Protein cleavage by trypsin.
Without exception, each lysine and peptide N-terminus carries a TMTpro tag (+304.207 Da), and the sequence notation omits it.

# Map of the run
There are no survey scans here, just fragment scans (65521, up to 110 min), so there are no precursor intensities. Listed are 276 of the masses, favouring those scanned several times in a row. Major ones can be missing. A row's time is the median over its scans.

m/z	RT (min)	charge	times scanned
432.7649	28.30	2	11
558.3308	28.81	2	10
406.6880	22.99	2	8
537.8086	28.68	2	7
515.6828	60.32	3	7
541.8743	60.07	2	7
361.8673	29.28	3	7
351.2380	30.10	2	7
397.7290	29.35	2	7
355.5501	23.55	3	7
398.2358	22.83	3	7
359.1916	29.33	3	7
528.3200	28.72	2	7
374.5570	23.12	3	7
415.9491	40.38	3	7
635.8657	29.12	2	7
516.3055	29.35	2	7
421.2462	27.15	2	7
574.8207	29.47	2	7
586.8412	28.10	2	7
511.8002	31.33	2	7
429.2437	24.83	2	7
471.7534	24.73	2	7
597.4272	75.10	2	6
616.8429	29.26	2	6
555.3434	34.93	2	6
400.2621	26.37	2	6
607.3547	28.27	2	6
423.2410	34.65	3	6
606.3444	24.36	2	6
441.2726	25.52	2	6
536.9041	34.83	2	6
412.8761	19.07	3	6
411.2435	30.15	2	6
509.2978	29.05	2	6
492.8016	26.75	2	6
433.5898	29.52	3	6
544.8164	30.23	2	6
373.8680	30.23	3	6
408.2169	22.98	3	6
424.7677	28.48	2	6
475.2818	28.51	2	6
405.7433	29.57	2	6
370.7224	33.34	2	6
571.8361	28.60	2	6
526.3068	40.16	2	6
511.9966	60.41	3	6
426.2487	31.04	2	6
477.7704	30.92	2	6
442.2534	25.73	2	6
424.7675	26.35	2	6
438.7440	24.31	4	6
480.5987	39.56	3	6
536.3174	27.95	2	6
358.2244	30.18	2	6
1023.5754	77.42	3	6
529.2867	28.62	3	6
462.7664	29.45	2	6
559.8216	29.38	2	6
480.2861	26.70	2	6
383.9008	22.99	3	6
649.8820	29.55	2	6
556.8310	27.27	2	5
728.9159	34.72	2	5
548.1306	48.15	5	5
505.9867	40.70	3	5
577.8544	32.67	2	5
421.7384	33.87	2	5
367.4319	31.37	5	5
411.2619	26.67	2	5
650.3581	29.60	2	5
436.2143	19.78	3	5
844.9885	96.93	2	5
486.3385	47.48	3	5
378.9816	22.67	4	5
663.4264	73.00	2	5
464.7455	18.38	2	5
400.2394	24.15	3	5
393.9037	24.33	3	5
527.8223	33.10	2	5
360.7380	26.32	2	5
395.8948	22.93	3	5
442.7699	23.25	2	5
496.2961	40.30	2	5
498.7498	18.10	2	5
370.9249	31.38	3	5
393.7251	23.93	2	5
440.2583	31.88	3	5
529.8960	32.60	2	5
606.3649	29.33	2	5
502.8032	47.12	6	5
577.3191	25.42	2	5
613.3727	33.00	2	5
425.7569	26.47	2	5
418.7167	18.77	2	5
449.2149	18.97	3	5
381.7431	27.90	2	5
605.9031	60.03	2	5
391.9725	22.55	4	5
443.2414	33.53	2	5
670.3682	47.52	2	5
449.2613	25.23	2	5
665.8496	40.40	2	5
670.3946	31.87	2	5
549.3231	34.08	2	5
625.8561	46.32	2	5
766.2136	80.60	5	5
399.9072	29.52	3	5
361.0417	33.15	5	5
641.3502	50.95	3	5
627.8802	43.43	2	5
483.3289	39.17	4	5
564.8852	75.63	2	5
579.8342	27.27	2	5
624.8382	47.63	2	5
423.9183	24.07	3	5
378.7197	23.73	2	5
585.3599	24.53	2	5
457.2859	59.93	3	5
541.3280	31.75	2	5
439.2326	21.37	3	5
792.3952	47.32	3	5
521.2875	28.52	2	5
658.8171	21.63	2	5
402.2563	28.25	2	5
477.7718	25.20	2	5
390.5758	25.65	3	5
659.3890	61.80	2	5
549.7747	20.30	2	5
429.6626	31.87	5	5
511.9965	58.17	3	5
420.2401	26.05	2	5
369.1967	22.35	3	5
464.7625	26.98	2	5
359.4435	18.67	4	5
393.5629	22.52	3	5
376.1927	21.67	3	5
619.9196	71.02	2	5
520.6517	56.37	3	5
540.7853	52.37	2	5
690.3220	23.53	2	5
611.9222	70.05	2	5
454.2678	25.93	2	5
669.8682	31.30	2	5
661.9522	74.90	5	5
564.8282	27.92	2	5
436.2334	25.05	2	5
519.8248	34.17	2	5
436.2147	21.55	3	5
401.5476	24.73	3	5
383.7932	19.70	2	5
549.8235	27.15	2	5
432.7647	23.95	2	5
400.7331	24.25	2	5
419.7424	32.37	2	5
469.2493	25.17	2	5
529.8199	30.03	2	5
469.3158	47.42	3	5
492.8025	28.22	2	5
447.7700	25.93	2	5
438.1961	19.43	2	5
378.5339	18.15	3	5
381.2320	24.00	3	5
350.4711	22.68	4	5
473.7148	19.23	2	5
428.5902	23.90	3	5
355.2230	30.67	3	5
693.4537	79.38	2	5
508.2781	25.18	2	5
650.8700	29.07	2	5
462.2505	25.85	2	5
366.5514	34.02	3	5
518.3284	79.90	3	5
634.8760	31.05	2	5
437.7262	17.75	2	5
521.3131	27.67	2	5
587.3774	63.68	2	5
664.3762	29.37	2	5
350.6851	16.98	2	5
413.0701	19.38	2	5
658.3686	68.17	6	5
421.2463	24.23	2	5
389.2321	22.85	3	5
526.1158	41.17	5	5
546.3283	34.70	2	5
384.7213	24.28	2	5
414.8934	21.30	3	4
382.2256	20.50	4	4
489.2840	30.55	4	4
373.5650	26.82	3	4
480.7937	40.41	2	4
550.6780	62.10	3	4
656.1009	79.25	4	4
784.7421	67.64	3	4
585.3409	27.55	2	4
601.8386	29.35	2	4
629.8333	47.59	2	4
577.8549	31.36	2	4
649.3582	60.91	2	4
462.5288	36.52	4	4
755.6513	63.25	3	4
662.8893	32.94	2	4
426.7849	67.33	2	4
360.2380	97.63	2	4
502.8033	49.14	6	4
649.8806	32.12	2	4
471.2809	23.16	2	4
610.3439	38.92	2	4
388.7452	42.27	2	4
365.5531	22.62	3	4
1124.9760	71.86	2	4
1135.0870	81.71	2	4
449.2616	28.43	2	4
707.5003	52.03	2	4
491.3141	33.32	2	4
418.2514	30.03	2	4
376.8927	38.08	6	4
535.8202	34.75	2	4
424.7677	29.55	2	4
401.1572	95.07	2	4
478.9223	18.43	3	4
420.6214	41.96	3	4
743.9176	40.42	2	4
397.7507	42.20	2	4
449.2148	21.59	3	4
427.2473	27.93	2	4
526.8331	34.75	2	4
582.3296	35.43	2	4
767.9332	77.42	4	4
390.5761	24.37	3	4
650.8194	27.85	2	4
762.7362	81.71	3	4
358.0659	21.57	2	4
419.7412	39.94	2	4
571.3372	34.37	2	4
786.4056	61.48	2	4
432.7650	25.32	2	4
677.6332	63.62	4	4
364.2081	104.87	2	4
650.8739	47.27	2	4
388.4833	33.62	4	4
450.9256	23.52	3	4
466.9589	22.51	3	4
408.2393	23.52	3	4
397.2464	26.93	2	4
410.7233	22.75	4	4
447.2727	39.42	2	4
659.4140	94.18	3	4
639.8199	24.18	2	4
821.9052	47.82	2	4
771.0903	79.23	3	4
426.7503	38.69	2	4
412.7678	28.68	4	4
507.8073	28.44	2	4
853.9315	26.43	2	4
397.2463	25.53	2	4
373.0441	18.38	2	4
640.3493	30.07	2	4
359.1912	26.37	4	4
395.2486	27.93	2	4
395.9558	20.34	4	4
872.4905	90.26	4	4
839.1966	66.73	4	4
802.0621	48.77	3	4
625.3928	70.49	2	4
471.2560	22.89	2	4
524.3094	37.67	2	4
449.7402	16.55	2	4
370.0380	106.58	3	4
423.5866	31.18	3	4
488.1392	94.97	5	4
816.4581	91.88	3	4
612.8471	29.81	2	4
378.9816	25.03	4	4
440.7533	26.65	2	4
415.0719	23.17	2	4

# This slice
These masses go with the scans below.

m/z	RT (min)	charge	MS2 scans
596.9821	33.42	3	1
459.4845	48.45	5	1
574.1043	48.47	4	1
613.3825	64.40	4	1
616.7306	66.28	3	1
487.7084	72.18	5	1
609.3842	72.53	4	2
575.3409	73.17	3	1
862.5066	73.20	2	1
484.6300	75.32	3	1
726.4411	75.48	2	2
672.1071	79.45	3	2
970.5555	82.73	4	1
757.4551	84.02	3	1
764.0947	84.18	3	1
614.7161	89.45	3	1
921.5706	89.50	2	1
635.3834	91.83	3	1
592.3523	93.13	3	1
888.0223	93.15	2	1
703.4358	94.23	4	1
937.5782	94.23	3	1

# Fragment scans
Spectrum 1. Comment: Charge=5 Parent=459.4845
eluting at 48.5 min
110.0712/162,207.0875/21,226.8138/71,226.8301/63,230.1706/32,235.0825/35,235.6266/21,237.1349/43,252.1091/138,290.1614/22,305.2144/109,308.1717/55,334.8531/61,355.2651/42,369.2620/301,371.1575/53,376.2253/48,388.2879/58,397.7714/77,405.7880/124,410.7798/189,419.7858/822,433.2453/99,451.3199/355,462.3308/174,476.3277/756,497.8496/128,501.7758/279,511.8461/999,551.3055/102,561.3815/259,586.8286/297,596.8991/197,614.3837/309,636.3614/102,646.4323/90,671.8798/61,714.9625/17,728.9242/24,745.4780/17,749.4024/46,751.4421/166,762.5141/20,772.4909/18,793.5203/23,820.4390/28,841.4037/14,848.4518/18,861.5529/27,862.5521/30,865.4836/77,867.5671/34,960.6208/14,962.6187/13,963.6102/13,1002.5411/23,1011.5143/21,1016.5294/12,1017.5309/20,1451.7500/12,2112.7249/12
Candidate: KTLAVAVHNHYK, probability 99%
Identified fragments: H immonium at 110.07, VH internal at 237.13, HN internal at 252.11, tag ion at 305.21, AVH internal at 308.17, y5+++ at 334.85, b1++ at 369.26, y3++ at 376.23, b2-H2O++ at 410.78, b2++ at 419.79, y4++ at 433.25, y1 at 451.32, b3++ at 476.33, y5++ at 501.78, b4++ at 511.85, y6++ at 551.31, b5++ at 561.38, y7++ at 586.83, b6++ at 596.90, y2 at 614.38, y8++ at 636.36, b7++ at 646.43, y9++ at 671.88, b8++ at 714.96, y3 at 751.44, y4-NH3 at 848.45, y4 at 865.48, y5 at 1002.54

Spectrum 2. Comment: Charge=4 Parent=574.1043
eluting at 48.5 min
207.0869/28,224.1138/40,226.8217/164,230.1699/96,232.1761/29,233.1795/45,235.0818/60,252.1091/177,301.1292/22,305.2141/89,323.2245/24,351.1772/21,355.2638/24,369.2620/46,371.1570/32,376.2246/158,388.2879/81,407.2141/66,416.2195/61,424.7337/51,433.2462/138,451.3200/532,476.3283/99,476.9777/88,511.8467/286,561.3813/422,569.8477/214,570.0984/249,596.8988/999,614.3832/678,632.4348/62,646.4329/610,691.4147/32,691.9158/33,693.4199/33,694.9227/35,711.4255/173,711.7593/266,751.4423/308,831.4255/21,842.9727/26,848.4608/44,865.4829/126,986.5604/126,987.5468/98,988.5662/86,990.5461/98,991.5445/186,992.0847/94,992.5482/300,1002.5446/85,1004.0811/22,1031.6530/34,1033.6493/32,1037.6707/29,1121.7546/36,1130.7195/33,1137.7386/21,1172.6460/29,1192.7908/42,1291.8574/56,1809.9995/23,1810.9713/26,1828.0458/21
The same neutral mass as scan 1, in a different charge state and at about the same time. The peaks in common include that scan's b7++, y1, y2, y3, y3++, y4, y4++ and y5.
Candidate: KTLAVAVHNHYK, probability 99%
Identified fragments: HN-CO internal at 224.11, HN internal at 252.11, HY internal at 301.13, tag ion at 305.21, VHN internal at 351.18, b1++ at 369.26, y3++ at 376.22, y4-NH3++ at 424.73, y4++ at 433.25, y1 at 451.32, b3++ at 476.33, b8+++ at 476.98, b4++ at 511.85, b5++ at 561.38, precursor-NH3++++ at 569.85, precursor-NH3++++ isotope at 570.10, b6++ at 596.90, y2 at 614.38, b7++ at 646.43, y3 at 751.44, y4-NH3 at 848.46, y4 at 865.48, y5 at 1002.54, b5 at 1121.75, y7 at 1172.65, b6 at 1192.79, b7 at 1291.86

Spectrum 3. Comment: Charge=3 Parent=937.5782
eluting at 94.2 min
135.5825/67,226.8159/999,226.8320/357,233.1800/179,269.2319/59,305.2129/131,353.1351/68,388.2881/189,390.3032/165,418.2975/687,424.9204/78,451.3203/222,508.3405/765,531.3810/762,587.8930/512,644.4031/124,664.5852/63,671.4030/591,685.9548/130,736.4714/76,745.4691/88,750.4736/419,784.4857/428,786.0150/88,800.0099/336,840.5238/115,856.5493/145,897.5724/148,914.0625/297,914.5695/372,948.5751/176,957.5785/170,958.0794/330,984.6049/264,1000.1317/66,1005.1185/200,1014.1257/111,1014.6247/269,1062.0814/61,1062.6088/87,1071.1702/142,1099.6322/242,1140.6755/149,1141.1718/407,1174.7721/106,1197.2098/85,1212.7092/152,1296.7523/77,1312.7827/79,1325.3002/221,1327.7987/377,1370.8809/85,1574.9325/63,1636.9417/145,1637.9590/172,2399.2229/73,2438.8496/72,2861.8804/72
Candidate: LLPNKPVEVIDSLLYGK, probability 99%
Identified fragments: tag ion at 305.21, a1 at 390.30, b1 at 418.30, y1 at 451.32, y2 at 508.34, b2 at 531.38, b5++ at 587.89, PNK internal at 644.40, y3 at 671.40, b7++ at 685.95, b8++ at 750.47, y4 at 784.49, b9++ at 800.01, PNKPV internal at 840.52, b10++ at 856.55, y5 at 897.57, b11++ at 914.06, b11++ isotope at 914.57, b12-H2O++ at 948.58, b12++ at 957.58, b12++ isotope at 958.08, y6 at 984.60, b13-H2O++ at 1005.12, b13++ at 1014.13, y7 at 1099.63, y15++ at 1140.68, b5 at 1174.77, y16++ at 1197.21, y8 at 1212.71, y12 at 1636.94, y12 isotope at 1637.96

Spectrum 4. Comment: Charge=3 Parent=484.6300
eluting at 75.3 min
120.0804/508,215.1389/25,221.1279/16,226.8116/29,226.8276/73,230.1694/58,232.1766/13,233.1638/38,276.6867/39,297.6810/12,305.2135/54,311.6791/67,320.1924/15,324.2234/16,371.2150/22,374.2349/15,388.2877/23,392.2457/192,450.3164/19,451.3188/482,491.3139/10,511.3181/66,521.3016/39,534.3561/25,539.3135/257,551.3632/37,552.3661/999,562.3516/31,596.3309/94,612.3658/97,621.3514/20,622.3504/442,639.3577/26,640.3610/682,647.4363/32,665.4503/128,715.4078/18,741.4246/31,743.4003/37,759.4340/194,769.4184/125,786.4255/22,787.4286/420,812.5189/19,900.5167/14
Candidate: SFTFITK, probability 99%
Identified fragments: F immonium at 120.08, IT internal at 215.14, y2++ at 276.69, tag ion at 305.21, y3-H2O++ at 324.22, b1 at 392.25, y1 at 451.32, a2 at 511.32, b2-H2O at 521.30, y2-H2O at 534.36, b2 at 539.31, y2 at 552.37, a3 at 612.37, b3-H2O at 622.35, b3 at 640.36, y3-H2O at 647.44, y3 at 665.45, a4 at 759.43, b4-H2O at 769.42, b4 at 787.43, y4 at 812.52, b5 at 900.52

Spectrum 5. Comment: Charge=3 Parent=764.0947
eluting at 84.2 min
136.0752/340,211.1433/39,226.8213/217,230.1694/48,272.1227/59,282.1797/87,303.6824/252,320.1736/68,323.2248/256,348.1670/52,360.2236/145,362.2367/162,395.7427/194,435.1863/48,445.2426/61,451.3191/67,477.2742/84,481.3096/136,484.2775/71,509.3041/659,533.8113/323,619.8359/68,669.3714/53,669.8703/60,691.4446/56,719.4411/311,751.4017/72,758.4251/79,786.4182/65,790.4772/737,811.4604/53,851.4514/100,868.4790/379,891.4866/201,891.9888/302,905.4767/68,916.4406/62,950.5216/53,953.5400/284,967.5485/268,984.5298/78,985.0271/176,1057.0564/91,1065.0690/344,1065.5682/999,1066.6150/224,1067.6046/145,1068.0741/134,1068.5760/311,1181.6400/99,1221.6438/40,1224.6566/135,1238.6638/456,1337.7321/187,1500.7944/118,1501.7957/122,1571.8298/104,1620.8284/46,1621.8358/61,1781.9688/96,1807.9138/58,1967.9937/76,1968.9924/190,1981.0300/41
Candidate: no reliable match

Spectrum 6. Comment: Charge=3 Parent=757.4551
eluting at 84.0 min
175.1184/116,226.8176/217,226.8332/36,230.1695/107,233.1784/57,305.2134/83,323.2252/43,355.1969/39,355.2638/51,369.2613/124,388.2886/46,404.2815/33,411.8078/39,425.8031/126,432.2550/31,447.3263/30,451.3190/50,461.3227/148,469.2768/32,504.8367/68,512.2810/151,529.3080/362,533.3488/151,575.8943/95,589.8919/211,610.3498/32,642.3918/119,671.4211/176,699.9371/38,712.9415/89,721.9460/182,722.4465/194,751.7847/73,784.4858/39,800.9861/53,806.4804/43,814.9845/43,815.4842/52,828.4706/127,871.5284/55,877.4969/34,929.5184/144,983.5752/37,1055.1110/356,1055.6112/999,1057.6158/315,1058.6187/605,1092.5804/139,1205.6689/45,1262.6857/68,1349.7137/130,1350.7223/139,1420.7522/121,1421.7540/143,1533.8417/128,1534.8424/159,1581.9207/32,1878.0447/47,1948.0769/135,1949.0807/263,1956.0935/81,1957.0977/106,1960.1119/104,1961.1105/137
Candidate: KLASGLYTWLPTGVR, probability 99%
Identified fragments: y1 at 175.12, tag ion at 305.21, PTGV internal at 355.20, b1++ at 369.26, b2++ at 425.80, y4 at 432.26, b3++ at 461.32, b4++ at 504.84, y5-NH3 at 512.28, y5 at 529.31, b5++ at 533.35, b6++ at 589.89, y6 at 642.39, b7++ at 671.42, b8-H2O++ at 712.94, b8++ at 721.95, b8++ isotope at 722.45, precursor-NH3+++ at 751.78, b9++ at 814.98, b9++ isotope at 815.48, y7 at 828.47, b10++ at 871.53, y8 at 929.52, y9 at 1092.58, y10 at 1205.67, y11 at 1262.69, y12 at 1349.71, y12 isotope at 1350.72, y13 at 1420.75, y13 isotope at 1421.75, y14 at 1533.84, y14 isotope at 1534.84

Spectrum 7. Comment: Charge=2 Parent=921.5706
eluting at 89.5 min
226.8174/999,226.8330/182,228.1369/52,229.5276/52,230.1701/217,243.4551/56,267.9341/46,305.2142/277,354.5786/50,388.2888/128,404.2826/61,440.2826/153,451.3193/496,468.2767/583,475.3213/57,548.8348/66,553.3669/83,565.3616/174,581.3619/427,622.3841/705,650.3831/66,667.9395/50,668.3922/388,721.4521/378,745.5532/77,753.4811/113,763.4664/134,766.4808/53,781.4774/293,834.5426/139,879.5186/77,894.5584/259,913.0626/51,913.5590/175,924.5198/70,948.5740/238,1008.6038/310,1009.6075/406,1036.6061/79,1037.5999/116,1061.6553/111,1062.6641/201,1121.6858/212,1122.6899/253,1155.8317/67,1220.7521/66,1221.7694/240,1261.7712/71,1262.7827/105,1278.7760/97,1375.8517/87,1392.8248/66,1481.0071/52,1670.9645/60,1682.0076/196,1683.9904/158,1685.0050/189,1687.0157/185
Candidate: YISILNLVGNK, probability 99%
Identified fragments: tag ion at 305.21, a1 at 440.28, y1 at 451.32, b1 at 468.28, a2 at 553.37, y2 at 565.36, b2 at 581.36, y3 at 622.38, b3-H2O at 650.38, b3 at 668.39, y4 at 721.45, a4 at 753.48, b4-H2O at 763.47, b4 at 781.48, y5 at 834.54, b5 at 894.56, precursor-NH3++ at 913.06, y6 at 948.57, b6 at 1008.60, y7 at 1061.66, b7 at 1121.69, b7 isotope at 1122.69, b8 at 1220.75, y9 at 1261.77, y9 isotope at 1262.78

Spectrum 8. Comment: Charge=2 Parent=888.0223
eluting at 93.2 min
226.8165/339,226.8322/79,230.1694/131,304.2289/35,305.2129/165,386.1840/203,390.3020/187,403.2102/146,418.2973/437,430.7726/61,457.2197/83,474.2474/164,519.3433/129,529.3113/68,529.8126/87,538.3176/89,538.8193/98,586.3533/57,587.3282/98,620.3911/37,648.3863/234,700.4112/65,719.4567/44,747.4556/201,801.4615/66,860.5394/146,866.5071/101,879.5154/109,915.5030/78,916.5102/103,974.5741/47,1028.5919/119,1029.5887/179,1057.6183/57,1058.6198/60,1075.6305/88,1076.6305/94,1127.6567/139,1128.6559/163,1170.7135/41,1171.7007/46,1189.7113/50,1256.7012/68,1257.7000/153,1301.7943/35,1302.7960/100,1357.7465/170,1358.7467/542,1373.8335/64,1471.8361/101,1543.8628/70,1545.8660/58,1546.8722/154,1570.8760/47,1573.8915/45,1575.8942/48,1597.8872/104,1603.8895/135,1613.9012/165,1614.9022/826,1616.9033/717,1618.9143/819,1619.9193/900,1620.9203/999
Candidate: LTEVLNTIIAPMR, probability 99%
Identified fragments: tag ion at 305.21, y3-NH3 at 386.18, a1 at 390.30, y3 at 403.21, b1 at 418.30, y4-NH3 at 457.22, y4 at 474.25, b2 at 519.34, y5 at 587.33, a3 at 620.39, b3 at 648.39, y6 at 700.41, a4 at 719.46, b4 at 747.46, y7 at 801.46, b5 at 860.54, precursor-NH3++ at 879.52, y8 at 915.50, b6 at 974.57, y9 at 1028.59, b7-H2O at 1057.62, b7-H2O isotope at 1058.62, b7 at 1075.63, b7 isotope at 1076.63, y10 at 1127.66, y10 isotope at 1128.66, y11 at 1256.70, b9 at 1301.79, y12 at 1357.75

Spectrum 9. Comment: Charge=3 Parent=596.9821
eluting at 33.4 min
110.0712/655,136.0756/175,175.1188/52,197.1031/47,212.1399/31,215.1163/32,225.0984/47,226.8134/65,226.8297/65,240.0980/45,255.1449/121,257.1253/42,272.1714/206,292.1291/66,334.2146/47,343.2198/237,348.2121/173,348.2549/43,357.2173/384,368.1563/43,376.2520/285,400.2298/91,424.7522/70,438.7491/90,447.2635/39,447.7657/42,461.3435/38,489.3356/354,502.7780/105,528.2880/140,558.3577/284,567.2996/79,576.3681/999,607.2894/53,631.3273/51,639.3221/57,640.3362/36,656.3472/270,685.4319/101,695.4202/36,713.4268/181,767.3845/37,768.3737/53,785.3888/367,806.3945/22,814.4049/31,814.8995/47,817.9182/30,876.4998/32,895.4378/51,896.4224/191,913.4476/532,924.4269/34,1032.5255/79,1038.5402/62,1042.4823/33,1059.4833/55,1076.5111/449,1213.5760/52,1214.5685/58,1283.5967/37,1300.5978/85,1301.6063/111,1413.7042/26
Candidate: AISHYQEQQQPR, probability 99%
Identified fragments: H immonium at 110.07, Y immonium at 136.08, y1 at 175.12, SH-CO internal at 197.10, SH internal at 225.10, y2-NH3 at 255.14, QQ internal at 257.13, y2 at 272.17, YQ internal at 292.13, b4-H2O++ at 348.21, a1 at 348.25, b4++ at 357.22, b1 at 376.25, y3 at 400.23, b5++ at 438.75, a2 at 461.34, b2 at 489.34, b6++ at 502.78, y4 at 528.29, b3-H2O at 558.36, b7++ at 567.30, b3 at 576.37, y9++ at 607.29, b8++ at 631.33, y5-NH3 at 639.32, y5 at 656.35, a4 at 685.43, b4-H2O at 695.42, b4 at 713.43, y6-H2O at 767.38, y6 at 785.39, y7-H2O at 895.44, y7-NH3 at 896.42, y7 at 913.45, y8-NH3 at 1059.48, y8 at 1076.51, y9 at 1213.58, y10 at 1300.60, y10 isotope at 1301.61

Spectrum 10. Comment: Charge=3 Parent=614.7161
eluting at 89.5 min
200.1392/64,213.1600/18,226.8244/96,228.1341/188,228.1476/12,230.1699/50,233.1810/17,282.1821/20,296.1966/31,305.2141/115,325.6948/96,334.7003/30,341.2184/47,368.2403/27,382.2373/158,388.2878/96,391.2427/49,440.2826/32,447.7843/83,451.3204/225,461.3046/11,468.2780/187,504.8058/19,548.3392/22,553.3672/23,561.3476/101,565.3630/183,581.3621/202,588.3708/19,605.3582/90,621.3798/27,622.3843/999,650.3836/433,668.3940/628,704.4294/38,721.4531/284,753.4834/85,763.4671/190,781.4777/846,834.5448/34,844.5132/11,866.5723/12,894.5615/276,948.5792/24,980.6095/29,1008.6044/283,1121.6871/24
Same neutral mass as scan 7, at another charge and at about the same time. The peaks in common include that scan's b6, b7, y1, y2, y3, y4, y5 and y6.
Candidate: YISILNLVGNK, probability 99%
Identified fragments: LN-CO internal at 200.14, LV internal at 213.16, LN internal at 228.13, tag ion at 305.21, ILN internal at 341.22, a1 at 440.28, y1 at 451.32, b1 at 468.28, y2-NH3 at 548.34, a2 at 553.37, y2 at 565.36, b2 at 581.36, y3-NH3 at 605.36, y3 at 622.38, b3-H2O at 650.38, b3 at 668.39, y4-NH3 at 704.43, y4 at 721.45, a4 at 753.48, b4-H2O at 763.47, b4 at 781.48, y5 at 834.54, a5 at 866.57, b5 at 894.56, y6 at 948.58, a6 at 980.61, b6 at 1008.60, b7 at 1121.69

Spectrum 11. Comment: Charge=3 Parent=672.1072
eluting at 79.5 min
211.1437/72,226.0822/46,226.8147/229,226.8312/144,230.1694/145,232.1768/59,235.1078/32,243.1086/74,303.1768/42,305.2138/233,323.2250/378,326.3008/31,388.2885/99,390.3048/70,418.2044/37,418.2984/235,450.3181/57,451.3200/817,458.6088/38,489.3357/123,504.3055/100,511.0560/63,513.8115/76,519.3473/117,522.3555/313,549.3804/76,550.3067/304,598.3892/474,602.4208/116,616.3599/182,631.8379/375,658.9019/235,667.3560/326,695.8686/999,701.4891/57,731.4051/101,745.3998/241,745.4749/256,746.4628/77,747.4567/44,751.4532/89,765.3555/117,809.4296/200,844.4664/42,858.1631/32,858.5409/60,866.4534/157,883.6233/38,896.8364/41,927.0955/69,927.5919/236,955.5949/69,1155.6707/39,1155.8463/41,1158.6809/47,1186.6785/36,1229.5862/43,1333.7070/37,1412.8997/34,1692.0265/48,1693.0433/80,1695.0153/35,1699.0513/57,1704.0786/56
Candidate: IAIVTDLTKK, probability 99%
Identified fragments: tag ion at 305.21, a1 at 390.30, b1 at 418.30, y1 at 451.32, b2 at 489.34, y4++ at 549.38, b3 at 602.42, b4 at 701.49, y2 at 883.62, y7 at 1412.90

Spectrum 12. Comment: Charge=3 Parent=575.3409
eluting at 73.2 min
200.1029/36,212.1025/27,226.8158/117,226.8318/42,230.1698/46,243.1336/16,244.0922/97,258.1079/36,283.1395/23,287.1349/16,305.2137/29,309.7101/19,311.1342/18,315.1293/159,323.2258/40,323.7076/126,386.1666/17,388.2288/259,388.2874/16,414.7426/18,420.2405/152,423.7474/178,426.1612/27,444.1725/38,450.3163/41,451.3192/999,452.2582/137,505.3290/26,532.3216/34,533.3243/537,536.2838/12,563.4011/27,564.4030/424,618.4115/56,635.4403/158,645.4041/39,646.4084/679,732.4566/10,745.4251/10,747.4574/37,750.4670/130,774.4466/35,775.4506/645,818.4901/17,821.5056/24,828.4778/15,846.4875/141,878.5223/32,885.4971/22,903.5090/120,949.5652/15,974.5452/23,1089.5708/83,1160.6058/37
Candidate: DLIEAGADAIK, probability 99%
Identified fragments: AGA internal at 200.10, IE internal at 243.13, GAD internal at 244.09, EAG internal at 258.11, tag ion at 305.21, y3-NH3++ at 309.71, AGAD internal at 315.13, b1 at 420.24, y1 at 451.32, a2 at 505.33, b2 at 533.32, y2 at 564.40, a3 at 618.41, y3 at 635.44, b3 at 646.41, y4-H2O at 732.46, a4 at 747.46, y4 at 750.47, b4 at 775.45, a5 at 818.49, y5 at 821.51, b5-H2O at 828.48, b5 at 846.49, y6 at 878.52, b6-H2O at 885.50, b6 at 903.51, y7 at 949.57, b7 at 974.55, b8 at 1089.57, b9 at 1160.61

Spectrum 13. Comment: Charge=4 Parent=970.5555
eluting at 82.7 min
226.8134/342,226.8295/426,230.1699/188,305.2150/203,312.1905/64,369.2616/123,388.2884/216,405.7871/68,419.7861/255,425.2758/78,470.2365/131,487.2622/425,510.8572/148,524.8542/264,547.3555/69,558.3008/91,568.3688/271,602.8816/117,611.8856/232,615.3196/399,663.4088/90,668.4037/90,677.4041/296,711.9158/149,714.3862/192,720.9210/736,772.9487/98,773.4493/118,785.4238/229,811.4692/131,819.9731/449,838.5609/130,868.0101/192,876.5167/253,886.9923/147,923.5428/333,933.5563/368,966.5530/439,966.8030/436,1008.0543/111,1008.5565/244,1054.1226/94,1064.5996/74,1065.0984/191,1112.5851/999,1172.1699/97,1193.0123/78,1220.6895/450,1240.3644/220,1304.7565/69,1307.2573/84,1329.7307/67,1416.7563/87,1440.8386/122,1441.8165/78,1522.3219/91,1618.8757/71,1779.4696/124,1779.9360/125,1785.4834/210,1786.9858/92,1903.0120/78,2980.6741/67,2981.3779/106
Candidate: KTPLSSMSPTILLENNKPVMAVGAPGGTR, probability 99%
Identified fragments: tag ion at 305.22, TPL internal at 312.19, b1++ at 369.26, b2++ at 419.79, PTIL internal at 425.28, y5-NH3 at 470.24, y5 at 487.26, b4++ at 524.85, NK internal at 547.36, y6 at 558.30, b5++ at 568.37, b6-H2O++ at 602.88, b6++ at 611.89, y7 at 615.32, b7-H2O++ at 668.40, b7++ at 677.40, b8-H2O++ at 711.92, y8 at 714.39, b8++ at 720.92, y13++ at 772.95, y13++ isotope at 773.45, y9 at 785.42, b10++ at 819.97, b2 at 838.56, b11-NH3++ at 868.01, b11++ at 876.52, y15++ at 886.99, y17++ at 1008.05, y17++ isotope at 1008.56, b14++ at 1054.12, y18++ at 1064.60, y12 at 1112.59, b8 at 1440.84

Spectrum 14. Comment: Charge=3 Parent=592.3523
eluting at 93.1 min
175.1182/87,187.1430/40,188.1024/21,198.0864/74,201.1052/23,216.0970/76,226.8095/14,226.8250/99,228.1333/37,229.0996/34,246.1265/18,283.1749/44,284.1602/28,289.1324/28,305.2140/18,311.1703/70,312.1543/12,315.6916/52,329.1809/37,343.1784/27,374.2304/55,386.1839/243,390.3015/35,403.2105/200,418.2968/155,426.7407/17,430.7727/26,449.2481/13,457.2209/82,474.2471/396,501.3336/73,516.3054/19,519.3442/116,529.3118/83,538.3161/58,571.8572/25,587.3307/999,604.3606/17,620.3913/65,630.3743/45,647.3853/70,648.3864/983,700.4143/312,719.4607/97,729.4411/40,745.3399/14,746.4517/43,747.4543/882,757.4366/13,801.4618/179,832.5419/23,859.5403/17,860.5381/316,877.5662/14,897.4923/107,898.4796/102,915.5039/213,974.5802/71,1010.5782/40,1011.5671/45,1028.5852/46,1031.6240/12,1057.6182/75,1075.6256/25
The same neutral mass as scan 8, at another charge and at about the same time. Recurring here: scan 8's b7, y3, y4, y5, y6, y7, y8 and y9.
Candidate: LTEVLNTIIAPMR, probability 99%
Identified fragments: y1 at 175.12, NT-CO internal at 188.10, NT-H2O internal at 198.09, PM-CO internal at 201.11, NT internal at 216.10, LN internal at 228.13, PM internal at 229.10, y2-NH3 at 289.13, tag ion at 305.21, LNT-H2O internal at 311.17, LNT internal at 329.18, y3-NH3 at 386.18, a1 at 390.30, y3 at 403.21, b1 at 418.30, y8-H2O++ at 449.25, y4-NH3 at 457.22, y4 at 474.25, b2-H2O at 501.33, b2 at 519.34, y5 at 587.33, a3 at 620.39, b3-H2O at 630.37, b3 at 648.39, y6 at 700.41, a4 at 719.46, b4-H2O at 729.44, b4 at 747.45, y7 at 801.46, a5 at 832.54, b5 at 860.54, y8-H2O at 897.49, y8-NH3 at 898.48, y8 at 915.50, b6 at 974.58, y9-H2O at 1010.58, y9-NH3 at 1011.57, y9 at 1028.59, b7-H2O at 1057.62, b7 at 1075.63

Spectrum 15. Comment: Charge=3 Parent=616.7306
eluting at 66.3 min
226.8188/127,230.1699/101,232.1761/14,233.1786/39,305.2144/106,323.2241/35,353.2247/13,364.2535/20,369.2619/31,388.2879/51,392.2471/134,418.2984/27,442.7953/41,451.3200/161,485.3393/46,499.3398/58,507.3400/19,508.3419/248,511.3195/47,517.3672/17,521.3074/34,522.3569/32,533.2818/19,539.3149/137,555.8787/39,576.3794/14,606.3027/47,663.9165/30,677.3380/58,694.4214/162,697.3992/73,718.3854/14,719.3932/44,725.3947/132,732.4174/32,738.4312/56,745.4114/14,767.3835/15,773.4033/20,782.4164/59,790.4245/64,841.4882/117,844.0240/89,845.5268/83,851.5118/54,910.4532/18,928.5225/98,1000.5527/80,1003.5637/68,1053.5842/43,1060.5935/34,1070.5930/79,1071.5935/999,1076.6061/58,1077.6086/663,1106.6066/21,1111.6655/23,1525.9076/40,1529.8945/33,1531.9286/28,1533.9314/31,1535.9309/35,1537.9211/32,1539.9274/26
Candidate: KFILSEAK, probability 90%
Identified fragments: tag ion at 305.21, b1++ at 369.26, b2++ at 442.80, y1 at 451.32, b3++ at 499.34, y2 at 522.36, b4++ at 555.88, b6++ at 663.92, y4 at 738.43, y5 at 851.51, y7 at 1111.67

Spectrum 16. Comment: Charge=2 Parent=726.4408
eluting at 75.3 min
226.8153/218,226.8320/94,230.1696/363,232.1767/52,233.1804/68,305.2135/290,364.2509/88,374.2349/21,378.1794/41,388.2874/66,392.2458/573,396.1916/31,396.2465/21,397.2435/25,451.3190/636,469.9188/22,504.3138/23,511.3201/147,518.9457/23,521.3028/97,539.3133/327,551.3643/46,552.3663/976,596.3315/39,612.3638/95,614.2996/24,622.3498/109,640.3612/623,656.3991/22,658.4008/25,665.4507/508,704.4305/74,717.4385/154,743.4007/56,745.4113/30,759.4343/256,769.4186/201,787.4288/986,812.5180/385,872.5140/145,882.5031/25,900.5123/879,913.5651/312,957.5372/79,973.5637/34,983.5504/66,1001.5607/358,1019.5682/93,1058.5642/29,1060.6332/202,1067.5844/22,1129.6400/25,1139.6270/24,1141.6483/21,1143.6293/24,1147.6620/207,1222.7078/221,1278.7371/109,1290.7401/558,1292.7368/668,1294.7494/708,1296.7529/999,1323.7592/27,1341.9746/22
The same neutral mass as scan 4, at another charge and at about the same time. The peaks in common include that scan's b2, b3, b4, b5, y1, y2, y3 and y4.
Candidate: SFTFITK, probability 99%
Identified fragments: tag ion at 305.21, a1 at 364.25, FTF-H2O internal at 378.18, b1 at 392.25, FTF internal at 396.19, y1 at 451.32, a2 at 511.32, b2-H2O at 521.30, b2 at 539.31, y2 at 552.37, a3 at 612.36, b3-H2O at 622.35, b3 at 640.36, y3 at 665.45, precursor-H2O++ at 717.44, a4 at 759.43, b4-H2O at 769.42, b4 at 787.43, y4 at 812.52, a5 at 872.51, b5-H2O at 882.50, b5 at 900.51, y5 at 913.57, a6 at 973.56, b6-H2O at 983.55, b6 at 1001.56, y6 at 1060.63

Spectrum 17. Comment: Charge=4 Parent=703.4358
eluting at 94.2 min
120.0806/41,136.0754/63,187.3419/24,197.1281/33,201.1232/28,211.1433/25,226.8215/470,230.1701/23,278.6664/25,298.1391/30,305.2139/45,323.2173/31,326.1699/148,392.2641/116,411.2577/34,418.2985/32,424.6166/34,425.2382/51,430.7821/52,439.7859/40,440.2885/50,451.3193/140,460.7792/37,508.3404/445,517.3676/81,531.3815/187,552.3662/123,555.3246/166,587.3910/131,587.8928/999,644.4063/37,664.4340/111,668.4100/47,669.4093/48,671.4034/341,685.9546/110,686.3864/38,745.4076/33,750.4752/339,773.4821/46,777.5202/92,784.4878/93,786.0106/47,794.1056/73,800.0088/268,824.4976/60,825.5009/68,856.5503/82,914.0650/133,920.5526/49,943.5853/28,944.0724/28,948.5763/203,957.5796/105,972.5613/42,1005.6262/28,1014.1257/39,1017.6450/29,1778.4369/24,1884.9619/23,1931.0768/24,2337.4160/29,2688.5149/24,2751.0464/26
Same neutral mass as scan 3, at another charge and at about the same time. Recurring here: scan 3's b10++, b11++, b12++, b13++, y1, y2, y3 and y4.
Candidate: LLPNKPVEVIDSLLYGK, probability 99%
Identified fragments: Y immonium at 136.08, PV internal at 197.13, SL internal at 201.12, LP internal at 211.14, tag ion at 305.21, PVE internal at 326.17, b1 at 418.30, PVEV internal at 425.24, y1 at 451.32, y2 at 508.34, b2 at 531.38, b5++ at 587.89, PNK internal at 644.41, y3 at 671.40, b7++ at 685.95, b8++ at 750.48, y4 at 784.49, b9++ at 800.01, b10++ at 856.55, b11++ at 914.07, b12-H2O++ at 948.58, b12++ at 957.58, b13++ at 1014.13
Probable co-eluting peptide: VIFLTADAFGVLPPVSR, 3+, precursor 702.75. Ions: b2 at 517.37, y5 at 555.32, b3 at 664.43, y6 at 668.41, b4 at 777.52, y8 at 824.50

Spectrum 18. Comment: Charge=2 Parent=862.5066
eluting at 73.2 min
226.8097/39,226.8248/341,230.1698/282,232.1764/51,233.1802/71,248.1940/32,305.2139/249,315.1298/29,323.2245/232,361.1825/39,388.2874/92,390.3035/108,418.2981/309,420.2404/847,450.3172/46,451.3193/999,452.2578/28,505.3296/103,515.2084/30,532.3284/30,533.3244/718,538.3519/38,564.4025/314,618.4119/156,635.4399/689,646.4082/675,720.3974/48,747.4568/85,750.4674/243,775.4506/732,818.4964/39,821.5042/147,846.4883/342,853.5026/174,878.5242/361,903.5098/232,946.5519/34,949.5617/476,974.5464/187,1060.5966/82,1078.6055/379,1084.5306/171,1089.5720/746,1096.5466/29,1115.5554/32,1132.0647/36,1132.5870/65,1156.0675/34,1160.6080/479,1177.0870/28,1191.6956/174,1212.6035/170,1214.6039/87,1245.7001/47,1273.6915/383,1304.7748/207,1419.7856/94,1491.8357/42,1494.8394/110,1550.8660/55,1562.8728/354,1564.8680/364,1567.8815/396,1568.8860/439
Same neutral mass as scan 12, in a different charge state and at about the same time. The peaks in common include that scan's b9, y1, y2, y3, y4, y5, y6 and y7.
Candidate: DLIEAGADAIK, probability 99%
Identified fragments: tag ion at 305.21, AGAD internal at 315.13, b1 at 420.24, y1 at 451.32, a2 at 505.33, b2 at 533.32, y2 at 564.40, a3 at 618.41, y3 at 635.44, b3 at 646.41, a4 at 747.46, y4 at 750.47, b4 at 775.45, a5 at 818.50, y5 at 821.50, b5 at 846.49, precursor-H2O++ at 853.50, y6 at 878.52, b6 at 903.51, a7 at 946.55, y7 at 949.56, b7 at 974.55, y8-H2O at 1060.60, y8 at 1078.61, b8 at 1089.57, b9 at 1160.61, y9 at 1191.70, a10 at 1245.70, b10 at 1273.69, y10 at 1304.77

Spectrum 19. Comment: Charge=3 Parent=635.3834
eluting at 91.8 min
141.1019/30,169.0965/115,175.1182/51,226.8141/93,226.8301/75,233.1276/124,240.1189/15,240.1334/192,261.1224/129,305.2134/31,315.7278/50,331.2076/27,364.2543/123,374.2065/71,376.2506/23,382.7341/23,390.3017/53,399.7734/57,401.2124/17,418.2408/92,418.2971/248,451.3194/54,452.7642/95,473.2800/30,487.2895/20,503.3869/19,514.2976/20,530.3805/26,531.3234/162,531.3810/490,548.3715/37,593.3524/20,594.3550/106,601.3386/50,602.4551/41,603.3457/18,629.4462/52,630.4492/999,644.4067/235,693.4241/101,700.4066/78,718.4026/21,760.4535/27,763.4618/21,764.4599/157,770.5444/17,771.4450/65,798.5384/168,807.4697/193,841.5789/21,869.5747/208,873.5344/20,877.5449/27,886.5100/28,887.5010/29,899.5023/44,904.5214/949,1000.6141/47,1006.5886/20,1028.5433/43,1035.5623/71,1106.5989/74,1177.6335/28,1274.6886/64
Candidate: IIVPAAMPYILSGVR, probability 99%
Identified fragments: PA-CO internal at 141.10, PA internal at 169.10, y1 at 175.12, PY-CO internal at 233.13, PAA internal at 240.13, PY internal at 261.12, tag ion at 305.21, y3 at 331.21, PYI internal at 374.21, a1 at 390.30, y4-NH3 at 401.21, y4 at 418.24, b1 at 418.30, y8++ at 452.76, PYIL internal at 487.29, a2 at 503.39, y5-NH3 at 514.30, y5 at 531.32, b2 at 531.38, a3 at 602.46, b3 at 630.45, y6 at 644.41, a5 at 770.54, b5 at 798.54, y7 at 807.47, a6 at 841.58, b6 at 869.57, y8-H2O at 886.51, y8-NH3 at 887.50, y8 at 904.52, b7 at 1000.61, y9 at 1035.56, y10 at 1106.60, y11 at 1177.63, y12 at 1274.69

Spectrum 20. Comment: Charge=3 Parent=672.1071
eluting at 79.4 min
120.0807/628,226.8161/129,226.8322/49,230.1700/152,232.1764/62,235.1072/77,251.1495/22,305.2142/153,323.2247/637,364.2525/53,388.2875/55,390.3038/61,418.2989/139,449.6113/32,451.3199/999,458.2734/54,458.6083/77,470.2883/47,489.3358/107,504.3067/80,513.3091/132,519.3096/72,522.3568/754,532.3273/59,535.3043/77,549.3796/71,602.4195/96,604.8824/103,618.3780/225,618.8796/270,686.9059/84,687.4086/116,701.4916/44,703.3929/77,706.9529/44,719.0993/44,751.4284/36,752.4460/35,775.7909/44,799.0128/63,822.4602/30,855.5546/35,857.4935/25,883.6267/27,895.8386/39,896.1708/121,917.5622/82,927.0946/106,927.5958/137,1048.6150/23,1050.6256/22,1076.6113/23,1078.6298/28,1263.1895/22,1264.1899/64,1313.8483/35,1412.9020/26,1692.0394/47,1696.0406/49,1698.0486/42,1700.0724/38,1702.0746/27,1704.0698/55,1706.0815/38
The same precursor as scan 11 and at about the same time. The peaks in common include scan 11's b1, b2, b3, b4, y1, y2, y4++ and y7.
Candidate: IAIVTDLTKK, probability 99%
Identified fragments: tag ion at 305.21, a1 at 390.30, b1 at 418.30, y1 at 451.32, b2 at 489.34, y4++ at 549.38, b3 at 602.42, b4 at 701.49, y7++ at 706.95, y9++ at 799.01, y2 at 883.63, b6 at 917.56, y7 at 1412.90

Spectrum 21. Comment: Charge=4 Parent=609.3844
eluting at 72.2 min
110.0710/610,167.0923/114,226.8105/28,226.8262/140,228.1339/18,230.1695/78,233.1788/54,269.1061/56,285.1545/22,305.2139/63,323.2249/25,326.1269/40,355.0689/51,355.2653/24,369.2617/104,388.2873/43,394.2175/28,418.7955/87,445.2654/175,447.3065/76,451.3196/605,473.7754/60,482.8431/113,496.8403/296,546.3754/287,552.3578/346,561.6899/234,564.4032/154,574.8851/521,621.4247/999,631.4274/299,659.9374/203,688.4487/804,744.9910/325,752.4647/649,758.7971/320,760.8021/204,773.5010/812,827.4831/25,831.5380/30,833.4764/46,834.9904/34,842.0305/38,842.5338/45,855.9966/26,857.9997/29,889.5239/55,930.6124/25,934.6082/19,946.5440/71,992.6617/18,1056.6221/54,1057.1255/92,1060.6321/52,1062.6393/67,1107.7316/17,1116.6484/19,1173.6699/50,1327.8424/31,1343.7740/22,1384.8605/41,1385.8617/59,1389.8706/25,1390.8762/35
Candidate: KVGVVGIGGLGHMGIK, probability 99%
Identified fragments: H immonium at 110.07, GIG internal at 228.13, HM internal at 269.11, GIGG internal at 285.15, tag ion at 305.21, GHM internal at 326.13, b1++ at 369.26, b2++ at 418.80, y5++ at 445.27, b3++ at 447.31, y1 at 451.32, y6++ at 473.78, b4++ at 496.84, b5++ at 546.38, b12+++ at 561.69, y2 at 564.40, b6++ at 574.89, y3 at 621.42, b7++ at 631.43, b8++ at 659.94, b9++ at 688.45, b10++ at 744.99, y4 at 752.46, b11++ at 773.50, b12++ at 842.03, b12++ isotope at 842.53, y5 at 889.52, y6 at 946.54, y8 at 1116.65, y9 at 1173.67, y11 at 1343.77

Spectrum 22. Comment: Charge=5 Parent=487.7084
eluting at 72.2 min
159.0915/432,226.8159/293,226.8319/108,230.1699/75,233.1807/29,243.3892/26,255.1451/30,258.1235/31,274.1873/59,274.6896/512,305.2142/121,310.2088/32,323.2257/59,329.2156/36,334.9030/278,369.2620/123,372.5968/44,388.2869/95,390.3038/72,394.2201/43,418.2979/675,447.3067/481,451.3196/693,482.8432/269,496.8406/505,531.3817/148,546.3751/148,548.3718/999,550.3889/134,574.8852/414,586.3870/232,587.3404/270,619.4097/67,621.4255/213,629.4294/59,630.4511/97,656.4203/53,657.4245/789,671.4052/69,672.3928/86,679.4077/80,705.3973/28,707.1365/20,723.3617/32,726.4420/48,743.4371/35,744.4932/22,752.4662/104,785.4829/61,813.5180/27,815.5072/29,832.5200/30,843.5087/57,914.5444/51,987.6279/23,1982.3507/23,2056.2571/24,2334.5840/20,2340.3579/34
The same neutral mass as scan 21, in a different charge state and at about the same time. The peaks in common include that scan's b1++, b3++, b4++, b5++, b6++, y1, y3 and y4.
Candidate: KVGVVGIGGLGHMGIK, probability 99%
Identified fragments: tag ion at 305.21, b1++ at 369.26, b3++ at 447.31, y1 at 451.32, b4++ at 496.84, b5++ at 546.38, b6++ at 574.89, y9++ at 587.34, y3 at 621.43, y11++ at 672.39, y4 at 752.47
Probable co-eluting peptide: IPAAWAPK, 3+, precursor 487.97. Ions: y2 at 548.37, b3 at 586.39, y3 at 619.41, b4 at 657.42, b5 at 843.51, b6 at 914.54

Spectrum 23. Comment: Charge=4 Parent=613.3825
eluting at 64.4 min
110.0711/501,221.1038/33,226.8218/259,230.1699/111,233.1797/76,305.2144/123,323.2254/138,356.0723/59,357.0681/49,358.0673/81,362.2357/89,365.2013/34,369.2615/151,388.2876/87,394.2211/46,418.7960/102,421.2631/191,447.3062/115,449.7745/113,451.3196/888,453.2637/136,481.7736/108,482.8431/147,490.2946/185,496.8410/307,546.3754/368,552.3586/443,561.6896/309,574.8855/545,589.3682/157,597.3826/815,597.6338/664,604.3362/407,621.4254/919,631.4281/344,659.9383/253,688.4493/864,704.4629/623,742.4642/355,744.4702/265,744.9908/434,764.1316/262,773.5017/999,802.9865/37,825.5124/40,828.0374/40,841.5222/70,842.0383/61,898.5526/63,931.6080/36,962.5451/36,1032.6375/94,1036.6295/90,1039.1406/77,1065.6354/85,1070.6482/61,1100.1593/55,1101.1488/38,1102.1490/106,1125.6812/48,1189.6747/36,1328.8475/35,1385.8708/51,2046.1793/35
Relative to scan 21, this peptide measures about 15.99 Da heavier. Shared peaks include scan 21's b8++, b9++, b10++, b11++, b12++, b12+++, y1 and y3. Shifted by that mass, divided by the ion's charge: scan 21's y5++ to 453.26, y6 to 962.55, y6++ to 481.77, y9 to 1189.67.
Candidate: KVGVVGIGGLGHM(+15.99)GIK, probability 99%
Identified fragments: H immonium at 110.07, tag ion at 305.21, b1++ at 369.26, b2++ at 418.80, y5-CH4SO++ at 421.26, b3++ at 447.31, y6-CH4SO++ at 449.77, y1 at 451.32, y5++ at 453.26, y6++ at 481.77, b4++ at 496.84, b5++ at 546.38, b12+++ at 561.69, b6++ at 574.89, precursor-CH4SO++++ at 597.38, precursor-CH4SO++++ isotope at 597.63, y3 at 621.43, b7++ at 631.43, b8++ at 659.94, b9++ at 688.45, y4-CH4SO at 704.46, b10++ at 744.99, b11++ at 773.50, y5-CH4SO at 841.52, b12++ at 842.04, y6 at 962.55, y9 at 1189.67

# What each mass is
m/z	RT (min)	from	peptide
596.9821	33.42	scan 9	AISHYQEQQQPR
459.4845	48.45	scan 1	KTLAVAVHNHYK
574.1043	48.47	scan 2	KTLAVAVHNHYK
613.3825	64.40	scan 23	KVGVVGIGGLGHM(+15.99)GIK
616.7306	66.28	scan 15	KFILSEAK
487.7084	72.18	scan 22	KVGVVGIGGLGHMGIK
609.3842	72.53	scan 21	KVGVVGIGGLGHMGIK
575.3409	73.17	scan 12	DLIEAGADAIK
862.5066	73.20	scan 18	DLIEAGADAIK
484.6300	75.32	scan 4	SFTFITK
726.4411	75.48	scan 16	SFTFITK
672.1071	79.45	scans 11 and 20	IAIVTDLTKK
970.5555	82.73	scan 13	KTPLSSMSPTILLENNKPVMAVGAPGGTR
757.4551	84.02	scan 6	KLASGLYTWLPTGVR
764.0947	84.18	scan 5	no label
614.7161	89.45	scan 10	YISILNLVGNK
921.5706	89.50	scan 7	YISILNLVGNK
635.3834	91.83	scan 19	IIVPAAMPYILSGVR
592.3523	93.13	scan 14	LTEVLNTIIAPMR
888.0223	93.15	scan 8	LTEVLNTIIAPMR
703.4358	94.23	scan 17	LLPNKPVEVIDSLLYGK
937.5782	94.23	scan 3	LLPNKPVEVIDSLLYGK